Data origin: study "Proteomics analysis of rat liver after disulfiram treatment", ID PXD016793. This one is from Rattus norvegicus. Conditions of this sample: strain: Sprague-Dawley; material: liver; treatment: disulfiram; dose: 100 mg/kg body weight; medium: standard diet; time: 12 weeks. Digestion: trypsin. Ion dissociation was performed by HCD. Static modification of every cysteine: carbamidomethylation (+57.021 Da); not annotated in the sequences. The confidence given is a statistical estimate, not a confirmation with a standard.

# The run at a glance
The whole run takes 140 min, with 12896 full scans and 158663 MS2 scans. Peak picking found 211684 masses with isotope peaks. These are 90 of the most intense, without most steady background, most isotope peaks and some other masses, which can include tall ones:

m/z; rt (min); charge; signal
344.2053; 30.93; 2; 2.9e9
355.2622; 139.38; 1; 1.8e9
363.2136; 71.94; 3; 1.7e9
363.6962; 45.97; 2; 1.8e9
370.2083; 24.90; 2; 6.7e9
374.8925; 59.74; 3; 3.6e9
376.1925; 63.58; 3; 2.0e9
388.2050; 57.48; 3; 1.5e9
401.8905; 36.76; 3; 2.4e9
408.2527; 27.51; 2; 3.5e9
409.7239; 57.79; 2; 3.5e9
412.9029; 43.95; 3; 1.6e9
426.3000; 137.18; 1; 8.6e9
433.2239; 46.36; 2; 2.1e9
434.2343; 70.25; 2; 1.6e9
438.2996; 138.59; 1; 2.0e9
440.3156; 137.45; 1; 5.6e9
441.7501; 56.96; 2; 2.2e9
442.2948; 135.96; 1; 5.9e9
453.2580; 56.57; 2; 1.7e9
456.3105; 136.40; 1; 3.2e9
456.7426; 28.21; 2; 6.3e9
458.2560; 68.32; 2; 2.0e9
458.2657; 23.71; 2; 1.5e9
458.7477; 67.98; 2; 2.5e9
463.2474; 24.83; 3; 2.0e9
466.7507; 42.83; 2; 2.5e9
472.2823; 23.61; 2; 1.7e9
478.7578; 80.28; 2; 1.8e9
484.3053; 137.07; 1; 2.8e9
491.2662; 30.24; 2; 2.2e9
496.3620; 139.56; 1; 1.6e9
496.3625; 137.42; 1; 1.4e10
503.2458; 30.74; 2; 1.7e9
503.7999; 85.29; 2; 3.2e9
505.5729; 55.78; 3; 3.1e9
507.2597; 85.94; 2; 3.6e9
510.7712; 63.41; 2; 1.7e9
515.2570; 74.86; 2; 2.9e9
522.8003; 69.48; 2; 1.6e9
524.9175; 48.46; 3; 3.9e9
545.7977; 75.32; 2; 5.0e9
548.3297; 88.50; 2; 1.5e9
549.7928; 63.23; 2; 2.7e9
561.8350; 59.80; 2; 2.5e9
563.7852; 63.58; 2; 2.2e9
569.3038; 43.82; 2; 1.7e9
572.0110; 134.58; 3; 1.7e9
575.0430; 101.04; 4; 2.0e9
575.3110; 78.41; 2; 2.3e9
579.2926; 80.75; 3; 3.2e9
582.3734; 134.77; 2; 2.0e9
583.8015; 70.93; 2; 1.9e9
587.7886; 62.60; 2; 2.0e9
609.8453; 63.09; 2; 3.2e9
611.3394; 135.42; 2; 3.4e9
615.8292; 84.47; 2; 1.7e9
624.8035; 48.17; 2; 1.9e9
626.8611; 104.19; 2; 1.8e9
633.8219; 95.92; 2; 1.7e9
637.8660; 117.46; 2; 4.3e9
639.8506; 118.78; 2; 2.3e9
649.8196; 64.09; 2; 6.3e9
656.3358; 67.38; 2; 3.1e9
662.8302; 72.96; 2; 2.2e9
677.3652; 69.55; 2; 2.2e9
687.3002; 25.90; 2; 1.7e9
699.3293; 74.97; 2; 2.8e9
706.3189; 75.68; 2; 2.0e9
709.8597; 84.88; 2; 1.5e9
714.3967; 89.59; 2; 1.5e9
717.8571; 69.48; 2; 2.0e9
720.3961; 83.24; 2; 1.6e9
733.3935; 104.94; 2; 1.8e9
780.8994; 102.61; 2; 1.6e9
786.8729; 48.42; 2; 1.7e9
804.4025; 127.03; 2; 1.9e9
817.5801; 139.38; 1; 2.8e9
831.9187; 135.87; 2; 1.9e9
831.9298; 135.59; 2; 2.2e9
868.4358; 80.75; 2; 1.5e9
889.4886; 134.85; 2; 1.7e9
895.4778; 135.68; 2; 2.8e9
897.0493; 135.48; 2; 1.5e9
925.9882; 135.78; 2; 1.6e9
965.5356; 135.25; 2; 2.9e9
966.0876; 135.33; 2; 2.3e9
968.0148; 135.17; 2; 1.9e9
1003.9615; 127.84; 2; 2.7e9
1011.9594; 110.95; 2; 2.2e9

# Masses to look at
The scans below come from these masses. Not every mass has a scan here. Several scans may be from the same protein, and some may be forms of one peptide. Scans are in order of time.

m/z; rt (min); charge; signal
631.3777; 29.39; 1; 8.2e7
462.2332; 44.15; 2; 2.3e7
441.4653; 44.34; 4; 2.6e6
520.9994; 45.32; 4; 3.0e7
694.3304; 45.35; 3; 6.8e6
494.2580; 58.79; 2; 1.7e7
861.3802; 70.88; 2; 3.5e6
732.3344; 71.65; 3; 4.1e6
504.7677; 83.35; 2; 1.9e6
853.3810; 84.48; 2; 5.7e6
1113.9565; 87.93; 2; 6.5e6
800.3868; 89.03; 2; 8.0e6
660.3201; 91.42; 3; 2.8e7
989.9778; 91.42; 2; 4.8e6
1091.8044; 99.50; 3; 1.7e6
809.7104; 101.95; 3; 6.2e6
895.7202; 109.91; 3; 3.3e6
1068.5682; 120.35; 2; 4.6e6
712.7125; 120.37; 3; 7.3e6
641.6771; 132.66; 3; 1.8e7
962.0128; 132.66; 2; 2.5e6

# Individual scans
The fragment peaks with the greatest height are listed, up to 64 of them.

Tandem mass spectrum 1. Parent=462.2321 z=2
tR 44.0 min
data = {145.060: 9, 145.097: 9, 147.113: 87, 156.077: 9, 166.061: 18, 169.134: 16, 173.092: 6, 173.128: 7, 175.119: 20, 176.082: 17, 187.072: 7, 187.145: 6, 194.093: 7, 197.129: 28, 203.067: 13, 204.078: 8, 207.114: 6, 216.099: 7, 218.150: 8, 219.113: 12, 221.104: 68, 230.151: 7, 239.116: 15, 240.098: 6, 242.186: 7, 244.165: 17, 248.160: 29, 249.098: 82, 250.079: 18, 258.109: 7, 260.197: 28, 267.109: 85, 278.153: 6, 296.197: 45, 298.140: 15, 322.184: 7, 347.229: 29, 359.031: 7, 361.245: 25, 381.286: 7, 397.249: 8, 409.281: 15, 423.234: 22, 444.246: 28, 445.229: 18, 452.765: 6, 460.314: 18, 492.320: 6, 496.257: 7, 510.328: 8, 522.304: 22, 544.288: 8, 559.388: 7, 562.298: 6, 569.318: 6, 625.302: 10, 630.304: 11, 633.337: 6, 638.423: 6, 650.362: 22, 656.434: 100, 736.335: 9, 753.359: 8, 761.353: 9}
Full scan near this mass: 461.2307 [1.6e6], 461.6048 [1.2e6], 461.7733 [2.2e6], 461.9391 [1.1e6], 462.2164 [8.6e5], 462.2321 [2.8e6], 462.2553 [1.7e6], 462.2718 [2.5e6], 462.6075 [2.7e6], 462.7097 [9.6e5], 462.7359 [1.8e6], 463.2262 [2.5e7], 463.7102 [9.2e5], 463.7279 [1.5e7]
Peptide call: SGEQVTFR (90%)
What each peak is: 175.119 (y1); 322.184 (y2); 423.234 (y3); 522.304 (y4); 650.362 (y5); 145.060 (b2); 633.337 (y5-17)

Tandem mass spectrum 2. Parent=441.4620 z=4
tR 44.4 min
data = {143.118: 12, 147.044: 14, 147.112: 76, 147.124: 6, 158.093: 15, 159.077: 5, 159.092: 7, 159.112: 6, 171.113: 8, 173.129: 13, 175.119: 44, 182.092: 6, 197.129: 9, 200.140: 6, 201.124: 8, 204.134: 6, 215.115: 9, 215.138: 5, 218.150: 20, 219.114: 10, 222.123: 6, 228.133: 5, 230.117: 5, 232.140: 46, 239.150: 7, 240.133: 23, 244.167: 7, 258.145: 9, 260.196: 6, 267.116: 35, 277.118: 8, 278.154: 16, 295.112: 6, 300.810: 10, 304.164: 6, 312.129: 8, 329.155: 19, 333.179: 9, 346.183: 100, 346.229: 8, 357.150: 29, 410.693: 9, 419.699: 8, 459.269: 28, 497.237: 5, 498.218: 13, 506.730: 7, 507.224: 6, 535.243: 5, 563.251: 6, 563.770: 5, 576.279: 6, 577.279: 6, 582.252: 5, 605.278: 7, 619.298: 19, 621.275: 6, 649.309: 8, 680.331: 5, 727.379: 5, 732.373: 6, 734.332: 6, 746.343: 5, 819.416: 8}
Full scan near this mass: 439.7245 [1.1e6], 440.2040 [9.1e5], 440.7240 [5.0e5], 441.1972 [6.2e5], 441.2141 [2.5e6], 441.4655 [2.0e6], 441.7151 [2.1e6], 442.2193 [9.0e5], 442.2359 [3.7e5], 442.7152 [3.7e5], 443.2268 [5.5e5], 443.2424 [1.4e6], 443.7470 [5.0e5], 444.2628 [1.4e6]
Peptide call: QKQ(deam)EYEHSICINGR (45%); or Q(deam)KQEYEHSICINGR (30%); or QKQEYEHSICINGR isolated at M+1 (10%)
Deamidation and a 13C precursor both add about 1 Da.
What each peak is, taking the likeliest candidate: 175.119 (y1); 232.140 (y2); 346.183 (y3); 459.269 (y4); 619.298 (y5); 819.416 (y7); 158.093 (y1-17); 215.115 (y2-17); 329.155 (y3-17); 239.150 (b2-18); 240.133 (b2-17); 497.237 (b4-18); 498.218 (b4-17); 507.224 (b8-18^2+); 173.129 (int(SI-28)); 200.140 (int(IN-28)); 201.124 (int(SI)); 228.133 (int(IN)); 258.145 (int(KQ(deam)))

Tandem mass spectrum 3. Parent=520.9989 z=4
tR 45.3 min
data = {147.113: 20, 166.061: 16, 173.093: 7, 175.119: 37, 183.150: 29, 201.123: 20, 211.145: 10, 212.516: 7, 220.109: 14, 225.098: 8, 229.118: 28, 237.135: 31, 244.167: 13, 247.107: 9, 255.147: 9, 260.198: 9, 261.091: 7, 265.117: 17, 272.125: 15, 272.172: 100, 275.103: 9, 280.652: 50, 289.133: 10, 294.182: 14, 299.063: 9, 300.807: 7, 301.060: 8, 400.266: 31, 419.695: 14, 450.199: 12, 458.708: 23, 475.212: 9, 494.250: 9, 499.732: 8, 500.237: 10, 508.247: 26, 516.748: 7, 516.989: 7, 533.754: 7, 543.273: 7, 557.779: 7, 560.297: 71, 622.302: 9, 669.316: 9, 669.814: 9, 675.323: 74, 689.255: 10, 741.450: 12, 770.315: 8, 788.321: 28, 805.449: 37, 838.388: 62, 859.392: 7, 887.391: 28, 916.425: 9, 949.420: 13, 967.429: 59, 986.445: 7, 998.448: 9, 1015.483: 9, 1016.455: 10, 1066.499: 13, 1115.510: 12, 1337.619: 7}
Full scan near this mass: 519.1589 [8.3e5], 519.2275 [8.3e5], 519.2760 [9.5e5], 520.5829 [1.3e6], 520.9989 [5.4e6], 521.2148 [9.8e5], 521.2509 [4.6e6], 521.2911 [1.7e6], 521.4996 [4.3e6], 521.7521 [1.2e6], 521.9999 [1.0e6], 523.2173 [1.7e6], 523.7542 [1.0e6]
Peptide call: KVEYSHGDVVEYDCKPR (99%)
What each peak is: 175.119 (y1); 272.172 (y2); 400.266 (y3); 560.297 (y4); 280.652 (y4^2+); 675.323 (y5); 838.388 (y6); 419.695 (y6^2+); 967.429 (y7); 1066.499 (y8); 533.754 (y8^2+); 1337.619 (y11); 669.316 (y11^2+); 458.708 (b8^2+); 1015.483 (b9); 508.247 (b9^2+); 557.779 (b10^2+); 622.302 (b11^2+); 255.147 (y2-17); 543.273 (y4-17); 949.420 (y7-18); 475.212 (y7-18^2+); 211.145 (b2-17); 450.199 (b8-17^2+); 998.448 (b9-17); 499.732 (b9-17^2+); 516.748 (parent-17^4+); 201.123 (int(VE-28)); 225.098 (int(SH)); 229.118 (int(VE)); 272.125 (int(GDV)); 289.133 (int(CK)); 669.814 (y11^2+ M+1)

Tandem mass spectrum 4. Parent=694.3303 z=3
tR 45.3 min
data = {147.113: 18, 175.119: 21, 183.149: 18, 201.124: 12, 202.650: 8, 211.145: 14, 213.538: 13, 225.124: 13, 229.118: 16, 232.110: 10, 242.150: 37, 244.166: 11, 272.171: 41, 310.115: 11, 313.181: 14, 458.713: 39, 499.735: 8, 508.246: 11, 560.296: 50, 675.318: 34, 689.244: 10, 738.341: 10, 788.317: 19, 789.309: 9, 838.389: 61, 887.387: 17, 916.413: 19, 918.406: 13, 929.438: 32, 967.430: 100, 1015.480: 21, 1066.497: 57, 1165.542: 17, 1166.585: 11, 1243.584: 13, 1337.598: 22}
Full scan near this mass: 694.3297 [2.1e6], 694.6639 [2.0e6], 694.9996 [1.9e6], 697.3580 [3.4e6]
The same neutral mass as scan 3, at another charge and at about the same time. Shared peaks include that scan's y1, y2, y4, y5, y6, y7, y8 and y11.
Peptide call: KVEYSHGDVVEYDCKPR (99%)
What each peak is: 175.119 (y1); 272.171 (y2); 560.296 (y4); 675.318 (y5); 838.389 (y6); 967.430 (y7); 1066.497 (y8); 1337.598 (y11); 916.413 (b8); 458.713 (b8^2+); 1015.480 (b9); 508.246 (b9^2+); 1243.584 (b11); 918.406 (y15-18^2+); 211.145 (b2-17); 499.735 (b9-17^2+); 201.124 (int(VE-28)); 229.118 (int(VE)); 310.115 (int(HGD))

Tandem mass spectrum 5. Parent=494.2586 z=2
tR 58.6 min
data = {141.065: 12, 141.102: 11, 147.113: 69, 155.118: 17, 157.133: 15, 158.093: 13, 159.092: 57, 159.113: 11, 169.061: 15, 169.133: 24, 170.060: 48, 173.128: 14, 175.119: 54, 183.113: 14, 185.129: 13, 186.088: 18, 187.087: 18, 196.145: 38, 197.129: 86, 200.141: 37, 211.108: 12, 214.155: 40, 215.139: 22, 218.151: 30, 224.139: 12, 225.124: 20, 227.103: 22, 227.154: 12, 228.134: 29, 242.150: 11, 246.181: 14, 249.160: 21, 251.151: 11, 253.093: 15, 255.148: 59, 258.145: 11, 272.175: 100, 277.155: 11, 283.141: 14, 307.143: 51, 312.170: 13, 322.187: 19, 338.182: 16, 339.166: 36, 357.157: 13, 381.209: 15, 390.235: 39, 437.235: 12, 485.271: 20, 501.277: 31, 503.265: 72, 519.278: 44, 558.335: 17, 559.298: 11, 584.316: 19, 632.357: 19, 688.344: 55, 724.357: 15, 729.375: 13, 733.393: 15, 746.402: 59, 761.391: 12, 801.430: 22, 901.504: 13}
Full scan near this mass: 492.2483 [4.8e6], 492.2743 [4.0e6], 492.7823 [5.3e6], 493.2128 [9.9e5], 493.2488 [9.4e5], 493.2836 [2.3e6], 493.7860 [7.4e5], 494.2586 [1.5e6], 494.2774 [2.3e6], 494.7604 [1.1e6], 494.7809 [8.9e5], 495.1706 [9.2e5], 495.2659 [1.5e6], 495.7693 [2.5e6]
Peptide call: WIGQPVCK (99%)
What each peak is: 147.113 (y1); 307.143 (y2); 503.265 (y4); 688.344 (y6); 801.430 (y7); 272.175 (a2); 283.141 (int(GQP)); 357.157 (int(PVC)); 159.092 (imm W)

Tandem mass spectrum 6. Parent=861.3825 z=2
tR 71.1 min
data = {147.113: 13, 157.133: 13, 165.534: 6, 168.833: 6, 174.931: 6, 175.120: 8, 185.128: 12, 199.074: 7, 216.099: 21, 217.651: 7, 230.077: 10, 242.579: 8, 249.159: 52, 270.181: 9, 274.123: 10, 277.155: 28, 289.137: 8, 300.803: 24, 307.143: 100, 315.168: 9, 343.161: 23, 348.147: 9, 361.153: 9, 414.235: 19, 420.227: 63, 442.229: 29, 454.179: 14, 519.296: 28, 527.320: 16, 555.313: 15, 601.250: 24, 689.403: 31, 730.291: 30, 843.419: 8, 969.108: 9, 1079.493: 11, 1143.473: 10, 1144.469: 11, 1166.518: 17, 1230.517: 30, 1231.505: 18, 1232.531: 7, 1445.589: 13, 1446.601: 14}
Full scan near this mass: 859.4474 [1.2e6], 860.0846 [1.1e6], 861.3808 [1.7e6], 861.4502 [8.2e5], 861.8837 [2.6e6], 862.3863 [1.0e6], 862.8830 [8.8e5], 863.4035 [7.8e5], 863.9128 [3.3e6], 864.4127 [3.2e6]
Peptide call: IYSQSGENIEFM(ox)CK (99%)
What each peak is: 147.113 (y1); 307.143 (y2); 454.179 (y3); 601.250 (y4); 730.291 (y5); 1143.473 (y9); 1230.517 (y10); 277.155 (b2); 1166.518 (y10-64); 249.159 (a2); 1144.469 (y9 M+1)

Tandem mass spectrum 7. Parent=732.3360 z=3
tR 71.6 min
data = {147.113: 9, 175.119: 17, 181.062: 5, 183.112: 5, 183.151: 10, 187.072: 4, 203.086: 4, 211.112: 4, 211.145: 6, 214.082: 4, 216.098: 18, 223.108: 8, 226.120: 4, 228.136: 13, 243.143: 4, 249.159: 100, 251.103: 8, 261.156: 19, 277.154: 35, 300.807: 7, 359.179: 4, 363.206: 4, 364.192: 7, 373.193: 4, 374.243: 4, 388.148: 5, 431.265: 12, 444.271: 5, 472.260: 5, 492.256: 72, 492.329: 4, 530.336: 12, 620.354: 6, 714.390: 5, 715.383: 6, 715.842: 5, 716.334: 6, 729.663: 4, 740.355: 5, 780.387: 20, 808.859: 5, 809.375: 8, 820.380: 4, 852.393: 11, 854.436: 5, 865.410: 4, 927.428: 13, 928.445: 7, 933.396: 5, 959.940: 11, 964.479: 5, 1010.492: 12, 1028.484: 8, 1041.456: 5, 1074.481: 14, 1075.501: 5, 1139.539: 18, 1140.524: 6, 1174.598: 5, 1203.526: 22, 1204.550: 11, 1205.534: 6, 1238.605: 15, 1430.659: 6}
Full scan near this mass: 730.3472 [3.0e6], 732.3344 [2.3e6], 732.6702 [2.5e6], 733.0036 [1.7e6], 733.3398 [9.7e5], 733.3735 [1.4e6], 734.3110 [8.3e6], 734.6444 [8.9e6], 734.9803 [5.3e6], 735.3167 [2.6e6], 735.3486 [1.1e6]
Relative to scan 6, the neutral mass is about 473.24 Da heavier. The peaks in common include scan 6's b2. Moved by the same mass: scan 6's y1 to 620.354 (y5 here), y2 to 780.387 (y6 here), y3 to 927.428 (y7 here), y4 to 1074.481 (y8 here), y5 to 1203.526 (y9 here).
Peptide call: IYSQSGENIEFM(ox)CKPGYR (99%)
What each peak is: 175.119 (y1); 492.256 (y4); 620.354 (y5); 780.387 (y6); 927.428 (y7); 1074.481 (y8); 1203.526 (y9); 1430.659 (y11); 715.842 (y11^2+); 808.859 (y13^2+); 852.393 (y14^2+); 959.940 (y16^2+); 1041.456 (y17^2+); 277.154 (b2); 364.192 (b3); 1010.492 (y8-64); 1139.539 (y9-64); 820.380 (y14-64^2+); 249.159 (a2); 187.072 (int(GE)); 216.098 (int(SQ)); 223.108 (int(YS-28)); 228.136 (int(NI)); 251.103 (int(YS)); 388.148 (int(SGEN))

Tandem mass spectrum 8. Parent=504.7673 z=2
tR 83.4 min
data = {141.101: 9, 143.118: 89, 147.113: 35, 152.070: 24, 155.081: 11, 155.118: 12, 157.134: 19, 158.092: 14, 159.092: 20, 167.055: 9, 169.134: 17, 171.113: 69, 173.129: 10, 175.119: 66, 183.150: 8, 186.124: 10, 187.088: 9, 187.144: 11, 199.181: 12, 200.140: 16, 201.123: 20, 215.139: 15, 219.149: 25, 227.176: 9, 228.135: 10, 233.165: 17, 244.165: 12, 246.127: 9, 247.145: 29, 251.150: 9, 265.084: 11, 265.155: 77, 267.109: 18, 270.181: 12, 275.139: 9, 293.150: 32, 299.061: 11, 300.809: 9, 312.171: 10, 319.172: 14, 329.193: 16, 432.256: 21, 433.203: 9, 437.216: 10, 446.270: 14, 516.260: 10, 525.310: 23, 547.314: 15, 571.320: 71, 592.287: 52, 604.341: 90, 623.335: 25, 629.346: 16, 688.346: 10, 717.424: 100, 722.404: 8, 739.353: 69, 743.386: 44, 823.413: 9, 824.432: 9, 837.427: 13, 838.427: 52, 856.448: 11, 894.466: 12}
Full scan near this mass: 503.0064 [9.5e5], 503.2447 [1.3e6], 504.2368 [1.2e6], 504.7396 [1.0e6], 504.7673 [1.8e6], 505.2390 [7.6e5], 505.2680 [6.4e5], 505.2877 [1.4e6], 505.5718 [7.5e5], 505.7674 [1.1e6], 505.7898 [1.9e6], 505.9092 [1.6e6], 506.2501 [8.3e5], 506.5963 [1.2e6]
Peptide call: AVVFCISGR (99%)
What each peak is: 175.119 (y1); 319.172 (y3); 432.256 (y4); 592.287 (y5); 739.353 (y6); 838.427 (y7); 171.113 (b2); 270.181 (b3); 158.092 (y1-17); 143.118 (a2)

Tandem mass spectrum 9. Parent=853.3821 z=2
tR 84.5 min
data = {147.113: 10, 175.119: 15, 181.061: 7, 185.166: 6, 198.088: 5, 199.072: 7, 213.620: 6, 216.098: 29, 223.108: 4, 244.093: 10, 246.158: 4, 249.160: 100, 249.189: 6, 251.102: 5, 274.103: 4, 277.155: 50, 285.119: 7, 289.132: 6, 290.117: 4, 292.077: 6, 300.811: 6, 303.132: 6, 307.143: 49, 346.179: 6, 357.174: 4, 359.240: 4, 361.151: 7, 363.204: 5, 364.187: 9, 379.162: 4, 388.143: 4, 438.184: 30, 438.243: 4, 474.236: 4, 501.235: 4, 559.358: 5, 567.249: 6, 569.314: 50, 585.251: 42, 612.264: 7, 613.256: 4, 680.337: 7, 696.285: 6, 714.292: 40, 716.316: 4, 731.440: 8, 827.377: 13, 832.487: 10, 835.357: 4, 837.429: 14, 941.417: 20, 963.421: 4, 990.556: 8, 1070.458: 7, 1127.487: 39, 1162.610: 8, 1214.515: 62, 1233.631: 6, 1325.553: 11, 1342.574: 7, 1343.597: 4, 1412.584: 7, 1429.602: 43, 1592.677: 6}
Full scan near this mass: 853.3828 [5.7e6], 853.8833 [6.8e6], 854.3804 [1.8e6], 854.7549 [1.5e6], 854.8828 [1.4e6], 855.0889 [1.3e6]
Compared with scan 6, this peptide measures about 16.00 Da lighter. Shared peaks include scan 6's b2, y1 and y2. Moved by the same mass: that scan's y3 to 438.184, y4 to 585.251, y5 to 714.292, y9 to 1127.487, y10 to 1214.515.
Peptide call: IYSQSGENIEFMCK (99%)
What each peak is: 147.113 (y1); 307.143 (y2); 438.184 (y3); 585.251 (y4); 714.292 (y5); 827.377 (y6); 941.417 (y7); 1070.458 (y8); 1127.487 (y9); 1214.515 (y10); 1342.574 (y11); 1429.602 (y12); 1592.677 (y13); 277.155 (b2); 364.187 (b3); 289.132 (y2-18); 290.117 (y2-17); 696.285 (y5-18); 1325.553 (y11-17); 1412.584 (y12-17); 346.179 (b3-18); 474.236 (b4-18); 249.160 (a2); 198.088 (int(SQ-18)); 216.098 (int(SQ)); 223.108 (int(YS-28)); 244.093 (int(EN)); 251.102 (int(YS)); 274.103 (int(SGE)); 285.119 (int(SQS-18)); 292.077 (int(MC)); 303.132 (int(SQS)); 357.174 (int(ENI)); 361.151 (int(YSQ-18)); 379.162 (int(YSQ)); 388.143 (int(SGEN))

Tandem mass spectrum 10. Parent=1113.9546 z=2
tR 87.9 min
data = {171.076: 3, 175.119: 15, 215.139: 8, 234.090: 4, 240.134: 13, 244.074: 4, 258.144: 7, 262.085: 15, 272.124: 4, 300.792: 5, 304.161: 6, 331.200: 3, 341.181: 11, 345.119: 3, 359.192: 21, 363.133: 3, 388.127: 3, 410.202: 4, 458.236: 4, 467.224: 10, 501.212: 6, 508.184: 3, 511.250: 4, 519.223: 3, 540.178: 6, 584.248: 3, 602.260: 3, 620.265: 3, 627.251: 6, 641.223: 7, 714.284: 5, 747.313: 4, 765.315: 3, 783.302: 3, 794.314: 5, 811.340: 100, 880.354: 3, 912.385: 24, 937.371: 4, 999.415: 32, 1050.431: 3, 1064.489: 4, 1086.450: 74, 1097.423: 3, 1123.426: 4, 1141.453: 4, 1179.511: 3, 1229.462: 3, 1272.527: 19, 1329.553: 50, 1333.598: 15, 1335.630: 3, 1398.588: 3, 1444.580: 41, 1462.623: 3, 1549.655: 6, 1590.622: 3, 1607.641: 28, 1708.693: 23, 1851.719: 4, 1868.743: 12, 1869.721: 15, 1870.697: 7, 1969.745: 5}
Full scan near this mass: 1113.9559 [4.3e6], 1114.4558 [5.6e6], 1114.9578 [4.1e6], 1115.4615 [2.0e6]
Peptide call: GSITCTYDGWSSTPSCYER (99%)
What each peak is: 175.119 (y1); 304.161 (y2); 467.224 (y3); 627.251 (y4); 714.284 (y5); 811.340 (y6); 912.385 (y7); 999.415 (y8); 1086.450 (y9); 1272.527 (y10); 1329.553 (y11); 1444.580 (y12); 1607.641 (y13); 1708.693 (y14); 1969.745 (y16); 258.144 (b3); 359.192 (b4); 519.223 (b5); 620.265 (b6); 1141.453 (b10); 794.314 (y6-17); 1590.622 (y13-17); 240.134 (b3-18); 341.181 (b4-18); 501.212 (b5-18); 602.260 (b6-18); 765.315 (b7-18); 880.354 (b8-18); 937.371 (b9-18); 331.200 (a4); 215.139 (int(IT)); 234.090 (int(TC-28)); 244.074 (int(TC-18)); 262.085 (int(TC)); 363.133 (int(TCT)); 508.184 (int(PSCY)); 540.178 (int(CTYD))

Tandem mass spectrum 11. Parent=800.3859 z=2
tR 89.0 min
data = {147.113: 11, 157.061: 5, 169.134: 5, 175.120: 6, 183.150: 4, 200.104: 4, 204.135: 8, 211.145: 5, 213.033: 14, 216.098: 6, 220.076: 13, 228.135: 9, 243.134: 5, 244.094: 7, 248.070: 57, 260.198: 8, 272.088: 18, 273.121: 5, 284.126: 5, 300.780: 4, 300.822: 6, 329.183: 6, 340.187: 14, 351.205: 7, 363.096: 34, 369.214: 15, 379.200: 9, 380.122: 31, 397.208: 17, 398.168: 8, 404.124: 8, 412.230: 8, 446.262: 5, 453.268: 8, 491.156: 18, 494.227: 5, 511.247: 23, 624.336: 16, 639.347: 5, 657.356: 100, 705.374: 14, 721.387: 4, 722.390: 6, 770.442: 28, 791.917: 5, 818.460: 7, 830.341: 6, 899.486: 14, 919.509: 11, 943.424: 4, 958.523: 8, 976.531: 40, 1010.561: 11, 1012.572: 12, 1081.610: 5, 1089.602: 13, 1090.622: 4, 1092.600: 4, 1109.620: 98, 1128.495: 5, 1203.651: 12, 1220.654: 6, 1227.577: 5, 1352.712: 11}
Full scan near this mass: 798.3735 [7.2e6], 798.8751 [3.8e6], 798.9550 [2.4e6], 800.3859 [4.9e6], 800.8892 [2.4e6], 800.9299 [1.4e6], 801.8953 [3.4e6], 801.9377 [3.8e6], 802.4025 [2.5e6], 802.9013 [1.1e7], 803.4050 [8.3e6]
Peptide call: SCDQPLEIPNGEIK (99%)
What each peak is: 147.113 (y1); 260.198 (y2); 446.262 (y4); 657.356 (y6); 770.442 (y7); 899.486 (y8); 1012.572 (y9); 1109.620 (y10); 1352.712 (y12); 248.070 (b2); 363.096 (b3); 491.156 (b4); 830.341 (b7); 943.424 (b8); 639.347 (y6-18); 1092.600 (y10-17); 1220.654 (y11-17); 220.076 (a2); 183.150 (int(PL-28)); 211.145 (int(PL)); 216.098 (int(DQ-28)); 243.134 (int(LE)); 244.094 (int(DQ)); 340.187 (int(PLE)); 398.168 (int(PNGE)); 404.124 (int(CDQ)); 453.268 (int(PLEI))

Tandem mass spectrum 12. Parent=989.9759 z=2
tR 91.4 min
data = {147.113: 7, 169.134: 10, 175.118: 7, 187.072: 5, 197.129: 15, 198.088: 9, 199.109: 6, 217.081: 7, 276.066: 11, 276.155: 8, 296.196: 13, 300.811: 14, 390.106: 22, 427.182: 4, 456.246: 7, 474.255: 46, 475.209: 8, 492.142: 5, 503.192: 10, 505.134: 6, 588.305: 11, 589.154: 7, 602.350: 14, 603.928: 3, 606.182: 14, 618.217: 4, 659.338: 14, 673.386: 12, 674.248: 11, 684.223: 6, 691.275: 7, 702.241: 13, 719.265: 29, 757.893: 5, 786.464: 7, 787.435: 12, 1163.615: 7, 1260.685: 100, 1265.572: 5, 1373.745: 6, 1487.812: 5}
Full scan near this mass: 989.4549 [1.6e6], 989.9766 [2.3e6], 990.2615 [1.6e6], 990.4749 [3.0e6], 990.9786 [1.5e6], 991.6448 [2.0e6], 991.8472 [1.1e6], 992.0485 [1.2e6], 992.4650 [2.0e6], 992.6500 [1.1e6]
Peptide call: TDCDNLPTFEIAKPTEK (99%)
What each peak is: 147.113 (y1); 276.155 (y2); 474.255 (y4); 602.350 (y5); 673.386 (y6); 786.464 (y7); 1163.615 (y10); 1260.685 (y11); 1373.745 (y12); 1487.812 (y13); 217.081 (b2); 492.142 (b4); 606.182 (b5); 719.265 (b6); 456.246 (y4-18); 589.154 (b5-17); 702.241 (b6-17); 691.275 (a6); 199.109 (int(PT)); 276.066 (int(DC)); 390.106 (int(CDN)); 503.192 (int(CDNL)); 505.134 (int(DCDN)); 588.305 (int(PTFEI)); 659.338 (int(PTFEIA))

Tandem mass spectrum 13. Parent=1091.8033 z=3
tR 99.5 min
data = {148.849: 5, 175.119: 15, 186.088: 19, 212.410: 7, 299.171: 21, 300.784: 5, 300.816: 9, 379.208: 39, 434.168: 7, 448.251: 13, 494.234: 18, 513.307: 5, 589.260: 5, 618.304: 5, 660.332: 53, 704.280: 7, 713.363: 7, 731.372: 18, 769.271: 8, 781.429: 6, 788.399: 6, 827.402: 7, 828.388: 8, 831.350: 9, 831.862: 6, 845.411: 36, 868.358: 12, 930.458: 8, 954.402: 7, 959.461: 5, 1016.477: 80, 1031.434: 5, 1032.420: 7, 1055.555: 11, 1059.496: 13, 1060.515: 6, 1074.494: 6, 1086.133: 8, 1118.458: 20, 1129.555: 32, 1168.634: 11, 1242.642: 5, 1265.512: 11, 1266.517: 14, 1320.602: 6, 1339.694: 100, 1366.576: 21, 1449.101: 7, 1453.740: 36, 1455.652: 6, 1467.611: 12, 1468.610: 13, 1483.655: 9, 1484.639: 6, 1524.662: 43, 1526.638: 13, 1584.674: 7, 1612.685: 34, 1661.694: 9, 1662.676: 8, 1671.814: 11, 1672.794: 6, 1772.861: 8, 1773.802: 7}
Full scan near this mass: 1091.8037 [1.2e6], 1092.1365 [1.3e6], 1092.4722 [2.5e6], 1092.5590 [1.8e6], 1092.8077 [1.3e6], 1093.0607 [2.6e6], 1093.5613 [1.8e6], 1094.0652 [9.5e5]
Peptide call: SSEERDLIESSSYEHGTTFSYVCDDGFR (99%)
What each peak is: 175.119 (y1); 379.208 (y3); 494.234 (y4); 868.358 (y7); 1031.434 (y8); 1118.458 (y9); 1265.512 (y10); 1366.576 (y11); 1467.611 (y12); 1524.662 (y13); 1661.694 (y14); 831.350 (y14^2+); 589.260 (b5); 704.280 (b6); 930.458 (b8); 1059.496 (b9); 1320.602 (b12); 1483.655 (b13); 1612.685 (b14); 954.402 (b17^2+); 1584.674 (y27-18^2+); 1455.652 (a13); 1086.133 (parent-17^3+); 1266.517 (y10 M+1); 1468.610 (y12 M+1)
Probable co-eluting peptide: GQILTM(ox)ANPIIGNGGAPDTTAR (2+, m/z 1092.56): 186.088 (b2); 299.171 (b3); 448.251 (y4); 660.332 (y6); 731.372 (b7); 845.411 (y9); 1016.477 (y11); 1055.555 (b10); 1129.555 (y12); 1168.634 (b11); 1242.642 (y13); 1339.694 (b13); 1453.740 (b15); 1671.814 (y17); 1772.861 (y18)

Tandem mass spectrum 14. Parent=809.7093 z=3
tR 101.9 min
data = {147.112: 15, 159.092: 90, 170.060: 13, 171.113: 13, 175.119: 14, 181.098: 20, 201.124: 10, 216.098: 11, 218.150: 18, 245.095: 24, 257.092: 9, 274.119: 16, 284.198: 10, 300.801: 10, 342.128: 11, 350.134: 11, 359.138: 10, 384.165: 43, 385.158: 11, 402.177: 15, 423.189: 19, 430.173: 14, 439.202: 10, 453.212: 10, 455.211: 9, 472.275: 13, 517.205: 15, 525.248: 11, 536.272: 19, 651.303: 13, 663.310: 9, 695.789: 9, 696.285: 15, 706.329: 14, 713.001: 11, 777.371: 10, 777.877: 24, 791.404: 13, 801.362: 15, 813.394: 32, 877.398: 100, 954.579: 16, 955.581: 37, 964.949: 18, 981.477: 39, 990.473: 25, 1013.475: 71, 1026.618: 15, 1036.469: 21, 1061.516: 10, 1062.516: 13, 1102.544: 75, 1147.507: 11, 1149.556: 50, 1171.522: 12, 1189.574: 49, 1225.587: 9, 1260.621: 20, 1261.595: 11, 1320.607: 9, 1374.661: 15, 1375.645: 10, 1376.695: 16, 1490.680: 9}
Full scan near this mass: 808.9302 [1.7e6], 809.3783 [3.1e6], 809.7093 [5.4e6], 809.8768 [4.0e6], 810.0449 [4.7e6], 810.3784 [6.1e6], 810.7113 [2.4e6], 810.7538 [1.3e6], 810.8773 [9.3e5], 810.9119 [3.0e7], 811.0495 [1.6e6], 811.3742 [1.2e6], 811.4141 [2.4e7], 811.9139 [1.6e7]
Peptide call: WSQPPTCLHACVIPEDIM(ox)EK (99%)
What each peak is: 147.112 (y1); 423.189 (y3); 536.272 (y4); 651.303 (y5); 877.398 (y7); 439.202 (y7^2+); 990.473 (y8); 1320.607 (y11); 964.949 (y16^2+); 1013.475 (y17^2+); 274.119 (b2); 402.177 (b3); 472.275 (y4-64); 813.394 (y7-64); 777.371 (y13-17^2+); 981.477 (y17-64^2+); 384.165 (b3-18); 342.128 (int(PED)); 455.211 (int(IPED)); 706.329 (int(PPTCLH)); 159.092 (imm W)
Probable co-eluting peptide: M(ox)PNASPEELADMVAK (2+, m/z 809.88): 218.150 (y2); 245.095 (b2); 359.138 (b3); 430.173 (b4); 517.205 (b5); 1102.544 (y10); 1189.574 (y11); 1260.621 (y12); 1374.661 (y13)

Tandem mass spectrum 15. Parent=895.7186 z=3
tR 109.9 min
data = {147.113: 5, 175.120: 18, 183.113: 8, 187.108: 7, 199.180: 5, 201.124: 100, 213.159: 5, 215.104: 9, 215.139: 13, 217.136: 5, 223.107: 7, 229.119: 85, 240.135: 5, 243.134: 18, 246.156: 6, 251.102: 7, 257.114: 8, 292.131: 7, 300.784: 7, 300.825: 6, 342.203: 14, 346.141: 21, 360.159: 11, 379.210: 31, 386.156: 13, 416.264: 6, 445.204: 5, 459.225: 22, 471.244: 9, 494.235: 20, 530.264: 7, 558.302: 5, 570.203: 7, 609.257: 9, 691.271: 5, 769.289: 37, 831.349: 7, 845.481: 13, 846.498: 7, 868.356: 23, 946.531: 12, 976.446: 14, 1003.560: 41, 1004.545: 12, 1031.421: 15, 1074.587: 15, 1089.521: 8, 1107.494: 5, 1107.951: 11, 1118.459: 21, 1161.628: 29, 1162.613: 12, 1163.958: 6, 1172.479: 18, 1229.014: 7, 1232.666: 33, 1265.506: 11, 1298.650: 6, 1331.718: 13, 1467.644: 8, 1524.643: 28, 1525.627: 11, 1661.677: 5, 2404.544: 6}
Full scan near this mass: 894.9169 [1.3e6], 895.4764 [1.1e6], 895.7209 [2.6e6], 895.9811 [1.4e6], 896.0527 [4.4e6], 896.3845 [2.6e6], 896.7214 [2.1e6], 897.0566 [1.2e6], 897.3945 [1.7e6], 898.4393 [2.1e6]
Against scan 13, this peptide measures about 588.25 Da lighter. Shared peaks include scan 13's y4, y7, y8, y9, y10, y13, y14 and y14^2+. Shifted by that mass: scan 13's b8 to 342.203 (b3 here), b9 to 471.244 (b4 here).
Peptide call: DLIESSSYEHGTTFSYVCDDGFR (99%)
What each peak is: 175.120 (y1); 379.210 (y3); 494.235 (y4); 609.257 (y5); 769.289 (y6); 868.356 (y7); 1031.421 (y8); 1118.459 (y9); 1265.506 (y10); 1467.644 (y12); 1524.643 (y13); 1661.677 (y14); 831.349 (y14^2+); 1107.951 (y19^2+); 1172.479 (y20^2+); 1229.014 (y21^2+); 229.119 (b2); 342.203 (b3); 471.244 (b4); 1163.958 (y20-17^2+); 201.124 (a2); 215.139 (int(IE-28)); 223.107 (int(SY-28)); 243.134 (int(IE)); 251.102 (int(SY))
Probable co-eluting peptide: VDMLVASAGTGGTITGIAR (2+, m/z 895.48): 215.104 (b2); 246.156 (y2); 346.141 (b3); 459.225 (b4); 845.481 (y9); 946.531 (y10); 1074.587 (y12); 1331.718 (y15)

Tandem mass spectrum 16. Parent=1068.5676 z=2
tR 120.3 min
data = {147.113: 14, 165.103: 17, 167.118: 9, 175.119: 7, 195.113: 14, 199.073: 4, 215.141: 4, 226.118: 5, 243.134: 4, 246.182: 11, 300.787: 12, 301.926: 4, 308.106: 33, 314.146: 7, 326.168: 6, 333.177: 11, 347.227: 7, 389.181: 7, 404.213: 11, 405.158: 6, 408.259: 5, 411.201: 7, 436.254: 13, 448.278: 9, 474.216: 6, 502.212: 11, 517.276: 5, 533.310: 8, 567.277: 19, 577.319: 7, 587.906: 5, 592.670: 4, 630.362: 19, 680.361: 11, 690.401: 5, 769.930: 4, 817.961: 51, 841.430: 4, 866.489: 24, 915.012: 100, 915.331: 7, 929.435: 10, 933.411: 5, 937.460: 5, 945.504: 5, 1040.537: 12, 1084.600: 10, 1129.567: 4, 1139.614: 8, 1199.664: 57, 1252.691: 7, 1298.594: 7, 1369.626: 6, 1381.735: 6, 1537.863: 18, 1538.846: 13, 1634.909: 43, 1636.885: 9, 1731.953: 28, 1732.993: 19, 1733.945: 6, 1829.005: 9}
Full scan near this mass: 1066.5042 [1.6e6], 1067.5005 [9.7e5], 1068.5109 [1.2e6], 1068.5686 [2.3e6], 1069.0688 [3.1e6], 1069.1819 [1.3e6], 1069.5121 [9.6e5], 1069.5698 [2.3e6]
Peptide call: FCPPPPQIPNAQVIETTVK (99%)
What each peak is: 147.113 (y1); 246.182 (y2); 347.227 (y3); 448.278 (y4); 577.319 (y5); 690.401 (y6); 1199.664 (y11); 1537.863 (y14); 1634.909 (y15); 817.961 (y15^2+); 1731.953 (y16); 866.489 (y16^2+); 1829.005 (y17); 915.012 (y17^2+); 308.106 (b2); 405.158 (b3); 502.212 (b4); 937.460 (b8); 1084.600 (y10-18); 474.216 (a4); 167.118 (int(PP-28)); 195.113 (int(PP)); 215.141 (int(IE-28)); 226.118 (int(PQ)); 243.134 (int(IE)); 314.146 (int(NAQ)); 411.201 (int(PNAQ)); 436.254 (int(PPQI)); 517.276 (int(PPPPQ)); 533.310 (int(PPPQI)); 630.362 (int(PPPPQI))

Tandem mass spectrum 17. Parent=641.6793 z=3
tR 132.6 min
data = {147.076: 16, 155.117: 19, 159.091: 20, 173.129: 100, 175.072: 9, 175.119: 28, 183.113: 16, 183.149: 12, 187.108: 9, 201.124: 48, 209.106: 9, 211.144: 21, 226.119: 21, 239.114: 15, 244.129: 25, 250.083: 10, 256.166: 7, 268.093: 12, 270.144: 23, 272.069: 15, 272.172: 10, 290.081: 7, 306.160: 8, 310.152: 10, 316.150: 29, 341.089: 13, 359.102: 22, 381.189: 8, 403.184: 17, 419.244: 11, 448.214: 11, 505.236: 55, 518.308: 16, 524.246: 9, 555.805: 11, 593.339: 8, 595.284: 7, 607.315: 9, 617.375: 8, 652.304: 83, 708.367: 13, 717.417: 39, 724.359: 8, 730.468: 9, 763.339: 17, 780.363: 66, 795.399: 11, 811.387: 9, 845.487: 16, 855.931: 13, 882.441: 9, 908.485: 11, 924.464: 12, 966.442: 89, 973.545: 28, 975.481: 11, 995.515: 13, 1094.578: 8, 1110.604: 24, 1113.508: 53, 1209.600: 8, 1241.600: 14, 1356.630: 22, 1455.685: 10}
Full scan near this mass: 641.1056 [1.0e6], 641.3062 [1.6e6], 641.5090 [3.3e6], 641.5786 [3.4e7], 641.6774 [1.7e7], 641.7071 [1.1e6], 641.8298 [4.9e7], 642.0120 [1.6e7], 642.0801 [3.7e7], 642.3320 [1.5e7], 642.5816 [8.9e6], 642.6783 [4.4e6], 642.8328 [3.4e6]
Peptide call: ECSIPLLHQDLVVFPR (99%)
What each peak is: 175.119 (y1); 272.172 (y2); 419.244 (y3); 518.308 (y4); 617.375 (y5); 730.468 (y6); 845.487 (y7); 973.545 (y8); 1110.604 (y9); 555.805 (y9^2+); 717.417 (y12^2+); 290.081 (b2); 272.069 (b2-18); 359.102 (b3-18); 795.399 (b7-18)

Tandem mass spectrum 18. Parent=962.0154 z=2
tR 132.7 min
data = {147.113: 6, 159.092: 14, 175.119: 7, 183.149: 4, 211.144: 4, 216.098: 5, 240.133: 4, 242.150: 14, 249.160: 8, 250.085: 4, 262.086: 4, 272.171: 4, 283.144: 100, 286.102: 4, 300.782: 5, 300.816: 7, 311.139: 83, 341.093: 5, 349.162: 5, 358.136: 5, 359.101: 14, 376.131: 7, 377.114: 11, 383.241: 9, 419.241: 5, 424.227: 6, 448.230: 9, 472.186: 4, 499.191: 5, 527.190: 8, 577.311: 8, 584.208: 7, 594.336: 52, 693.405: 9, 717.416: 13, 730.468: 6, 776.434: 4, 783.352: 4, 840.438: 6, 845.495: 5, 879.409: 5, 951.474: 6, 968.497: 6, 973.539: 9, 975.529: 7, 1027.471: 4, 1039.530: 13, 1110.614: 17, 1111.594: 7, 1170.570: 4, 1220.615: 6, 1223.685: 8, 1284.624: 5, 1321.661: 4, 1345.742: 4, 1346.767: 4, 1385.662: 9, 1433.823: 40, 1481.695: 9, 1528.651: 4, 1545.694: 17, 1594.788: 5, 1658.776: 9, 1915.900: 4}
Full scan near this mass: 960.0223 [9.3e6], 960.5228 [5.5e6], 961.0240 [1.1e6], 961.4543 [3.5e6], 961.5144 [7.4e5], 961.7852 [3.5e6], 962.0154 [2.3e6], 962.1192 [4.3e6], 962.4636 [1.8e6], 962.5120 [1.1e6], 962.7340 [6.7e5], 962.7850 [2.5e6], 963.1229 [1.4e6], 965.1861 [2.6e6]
Same neutral mass as scan 17, at another charge and at about the same time. Shared peaks include that scan's y1, y2, y3, y6, y7, y8, y9 and y12^2+.
Peptide call: ECSIPLLHQDLVVFPR (99%)
What each peak is: 175.119 (y1); 272.171 (y2); 419.241 (y3); 730.468 (y6); 845.495 (y7); 973.539 (y8); 1110.614 (y9); 1223.685 (y10); 1433.823 (y12); 717.416 (y12^2+); 377.114 (b3); 359.101 (b3-18); 472.186 (b4-18); 262.086 (a2)
Probable co-eluting peptide: FYIQGGDWGSLICTNMAQM(ox)VPNHVK (3+, m/z 961.45): 147.113 (y1); 311.139 (b2); 383.241 (y3); 424.227 (b3); 594.336 (y5); 693.405 (y6); 840.438 (y7); 968.497 (y8); 1284.624 (y11); 1385.662 (y12); 1545.694 (y13); 1658.776 (y14)

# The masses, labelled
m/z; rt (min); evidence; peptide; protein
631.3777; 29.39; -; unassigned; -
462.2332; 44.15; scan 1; SGEQVTFR; Cfh
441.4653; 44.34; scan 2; QKQ(deam)EYEHSICINGR (uncertain); Cfh
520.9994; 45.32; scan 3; KVEYSHGDVVEYDCKPR; Cfh
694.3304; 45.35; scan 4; KVEYSHGDVVEYDCKPR; Cfh
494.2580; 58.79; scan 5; WIGQPVCK; Cfh
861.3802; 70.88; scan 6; IYSQSGENIEFM(ox)CK; Cfh
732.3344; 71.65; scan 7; IYSQSGENIEFM(ox)CKPGYR; Cfh
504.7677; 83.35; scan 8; AVVFCISGR; Cfh
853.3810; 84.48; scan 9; IYSQSGENIEFMCK; Cfh
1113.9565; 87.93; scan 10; GSITCTYDGWSSTPSCYER; Cfh
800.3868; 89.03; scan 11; SCDQPLEIPNGEIK; Cfh
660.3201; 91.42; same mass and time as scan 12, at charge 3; TDCDNLPTFEIAKPTEK; Cfh
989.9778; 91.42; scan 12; TDCDNLPTFEIAKPTEK; Cfh
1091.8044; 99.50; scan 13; SSEERDLIESSSYEHGTTFSYVCDDGFR; Cfh
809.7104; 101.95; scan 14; WSQPPTCLHACVIPEDIM(ox)EK; Cfh
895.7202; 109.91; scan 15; DLIESSSYEHGTTFSYVCDDGFR; Cfh
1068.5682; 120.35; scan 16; FCPPPPQIPNAQVIETTVK; Cfh
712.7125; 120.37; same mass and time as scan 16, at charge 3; FCPPPPQIPNAQVIETTVK; Cfh
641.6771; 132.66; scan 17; ECSIPLLHQDLVVFPR; Cfh
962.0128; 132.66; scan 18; ECSIPLLHQDLVVFPR; Cfh

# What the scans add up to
- Scans 1, 2, 3, 4, 5, 6, 7, 8, 9, 10, 11, 12, 13, 14, 15, 16, 17 and 18: 15 peptides of Complement factor H (Cfh, Q91YB6). These scans cover residues 549-583, 628-641, 645-661, 728-736, 782-795, 809-827, 885-912, 993-1009, 1016-1023, 1043-1050, 1164-1183 and 1196-1213 of its 1236 residues.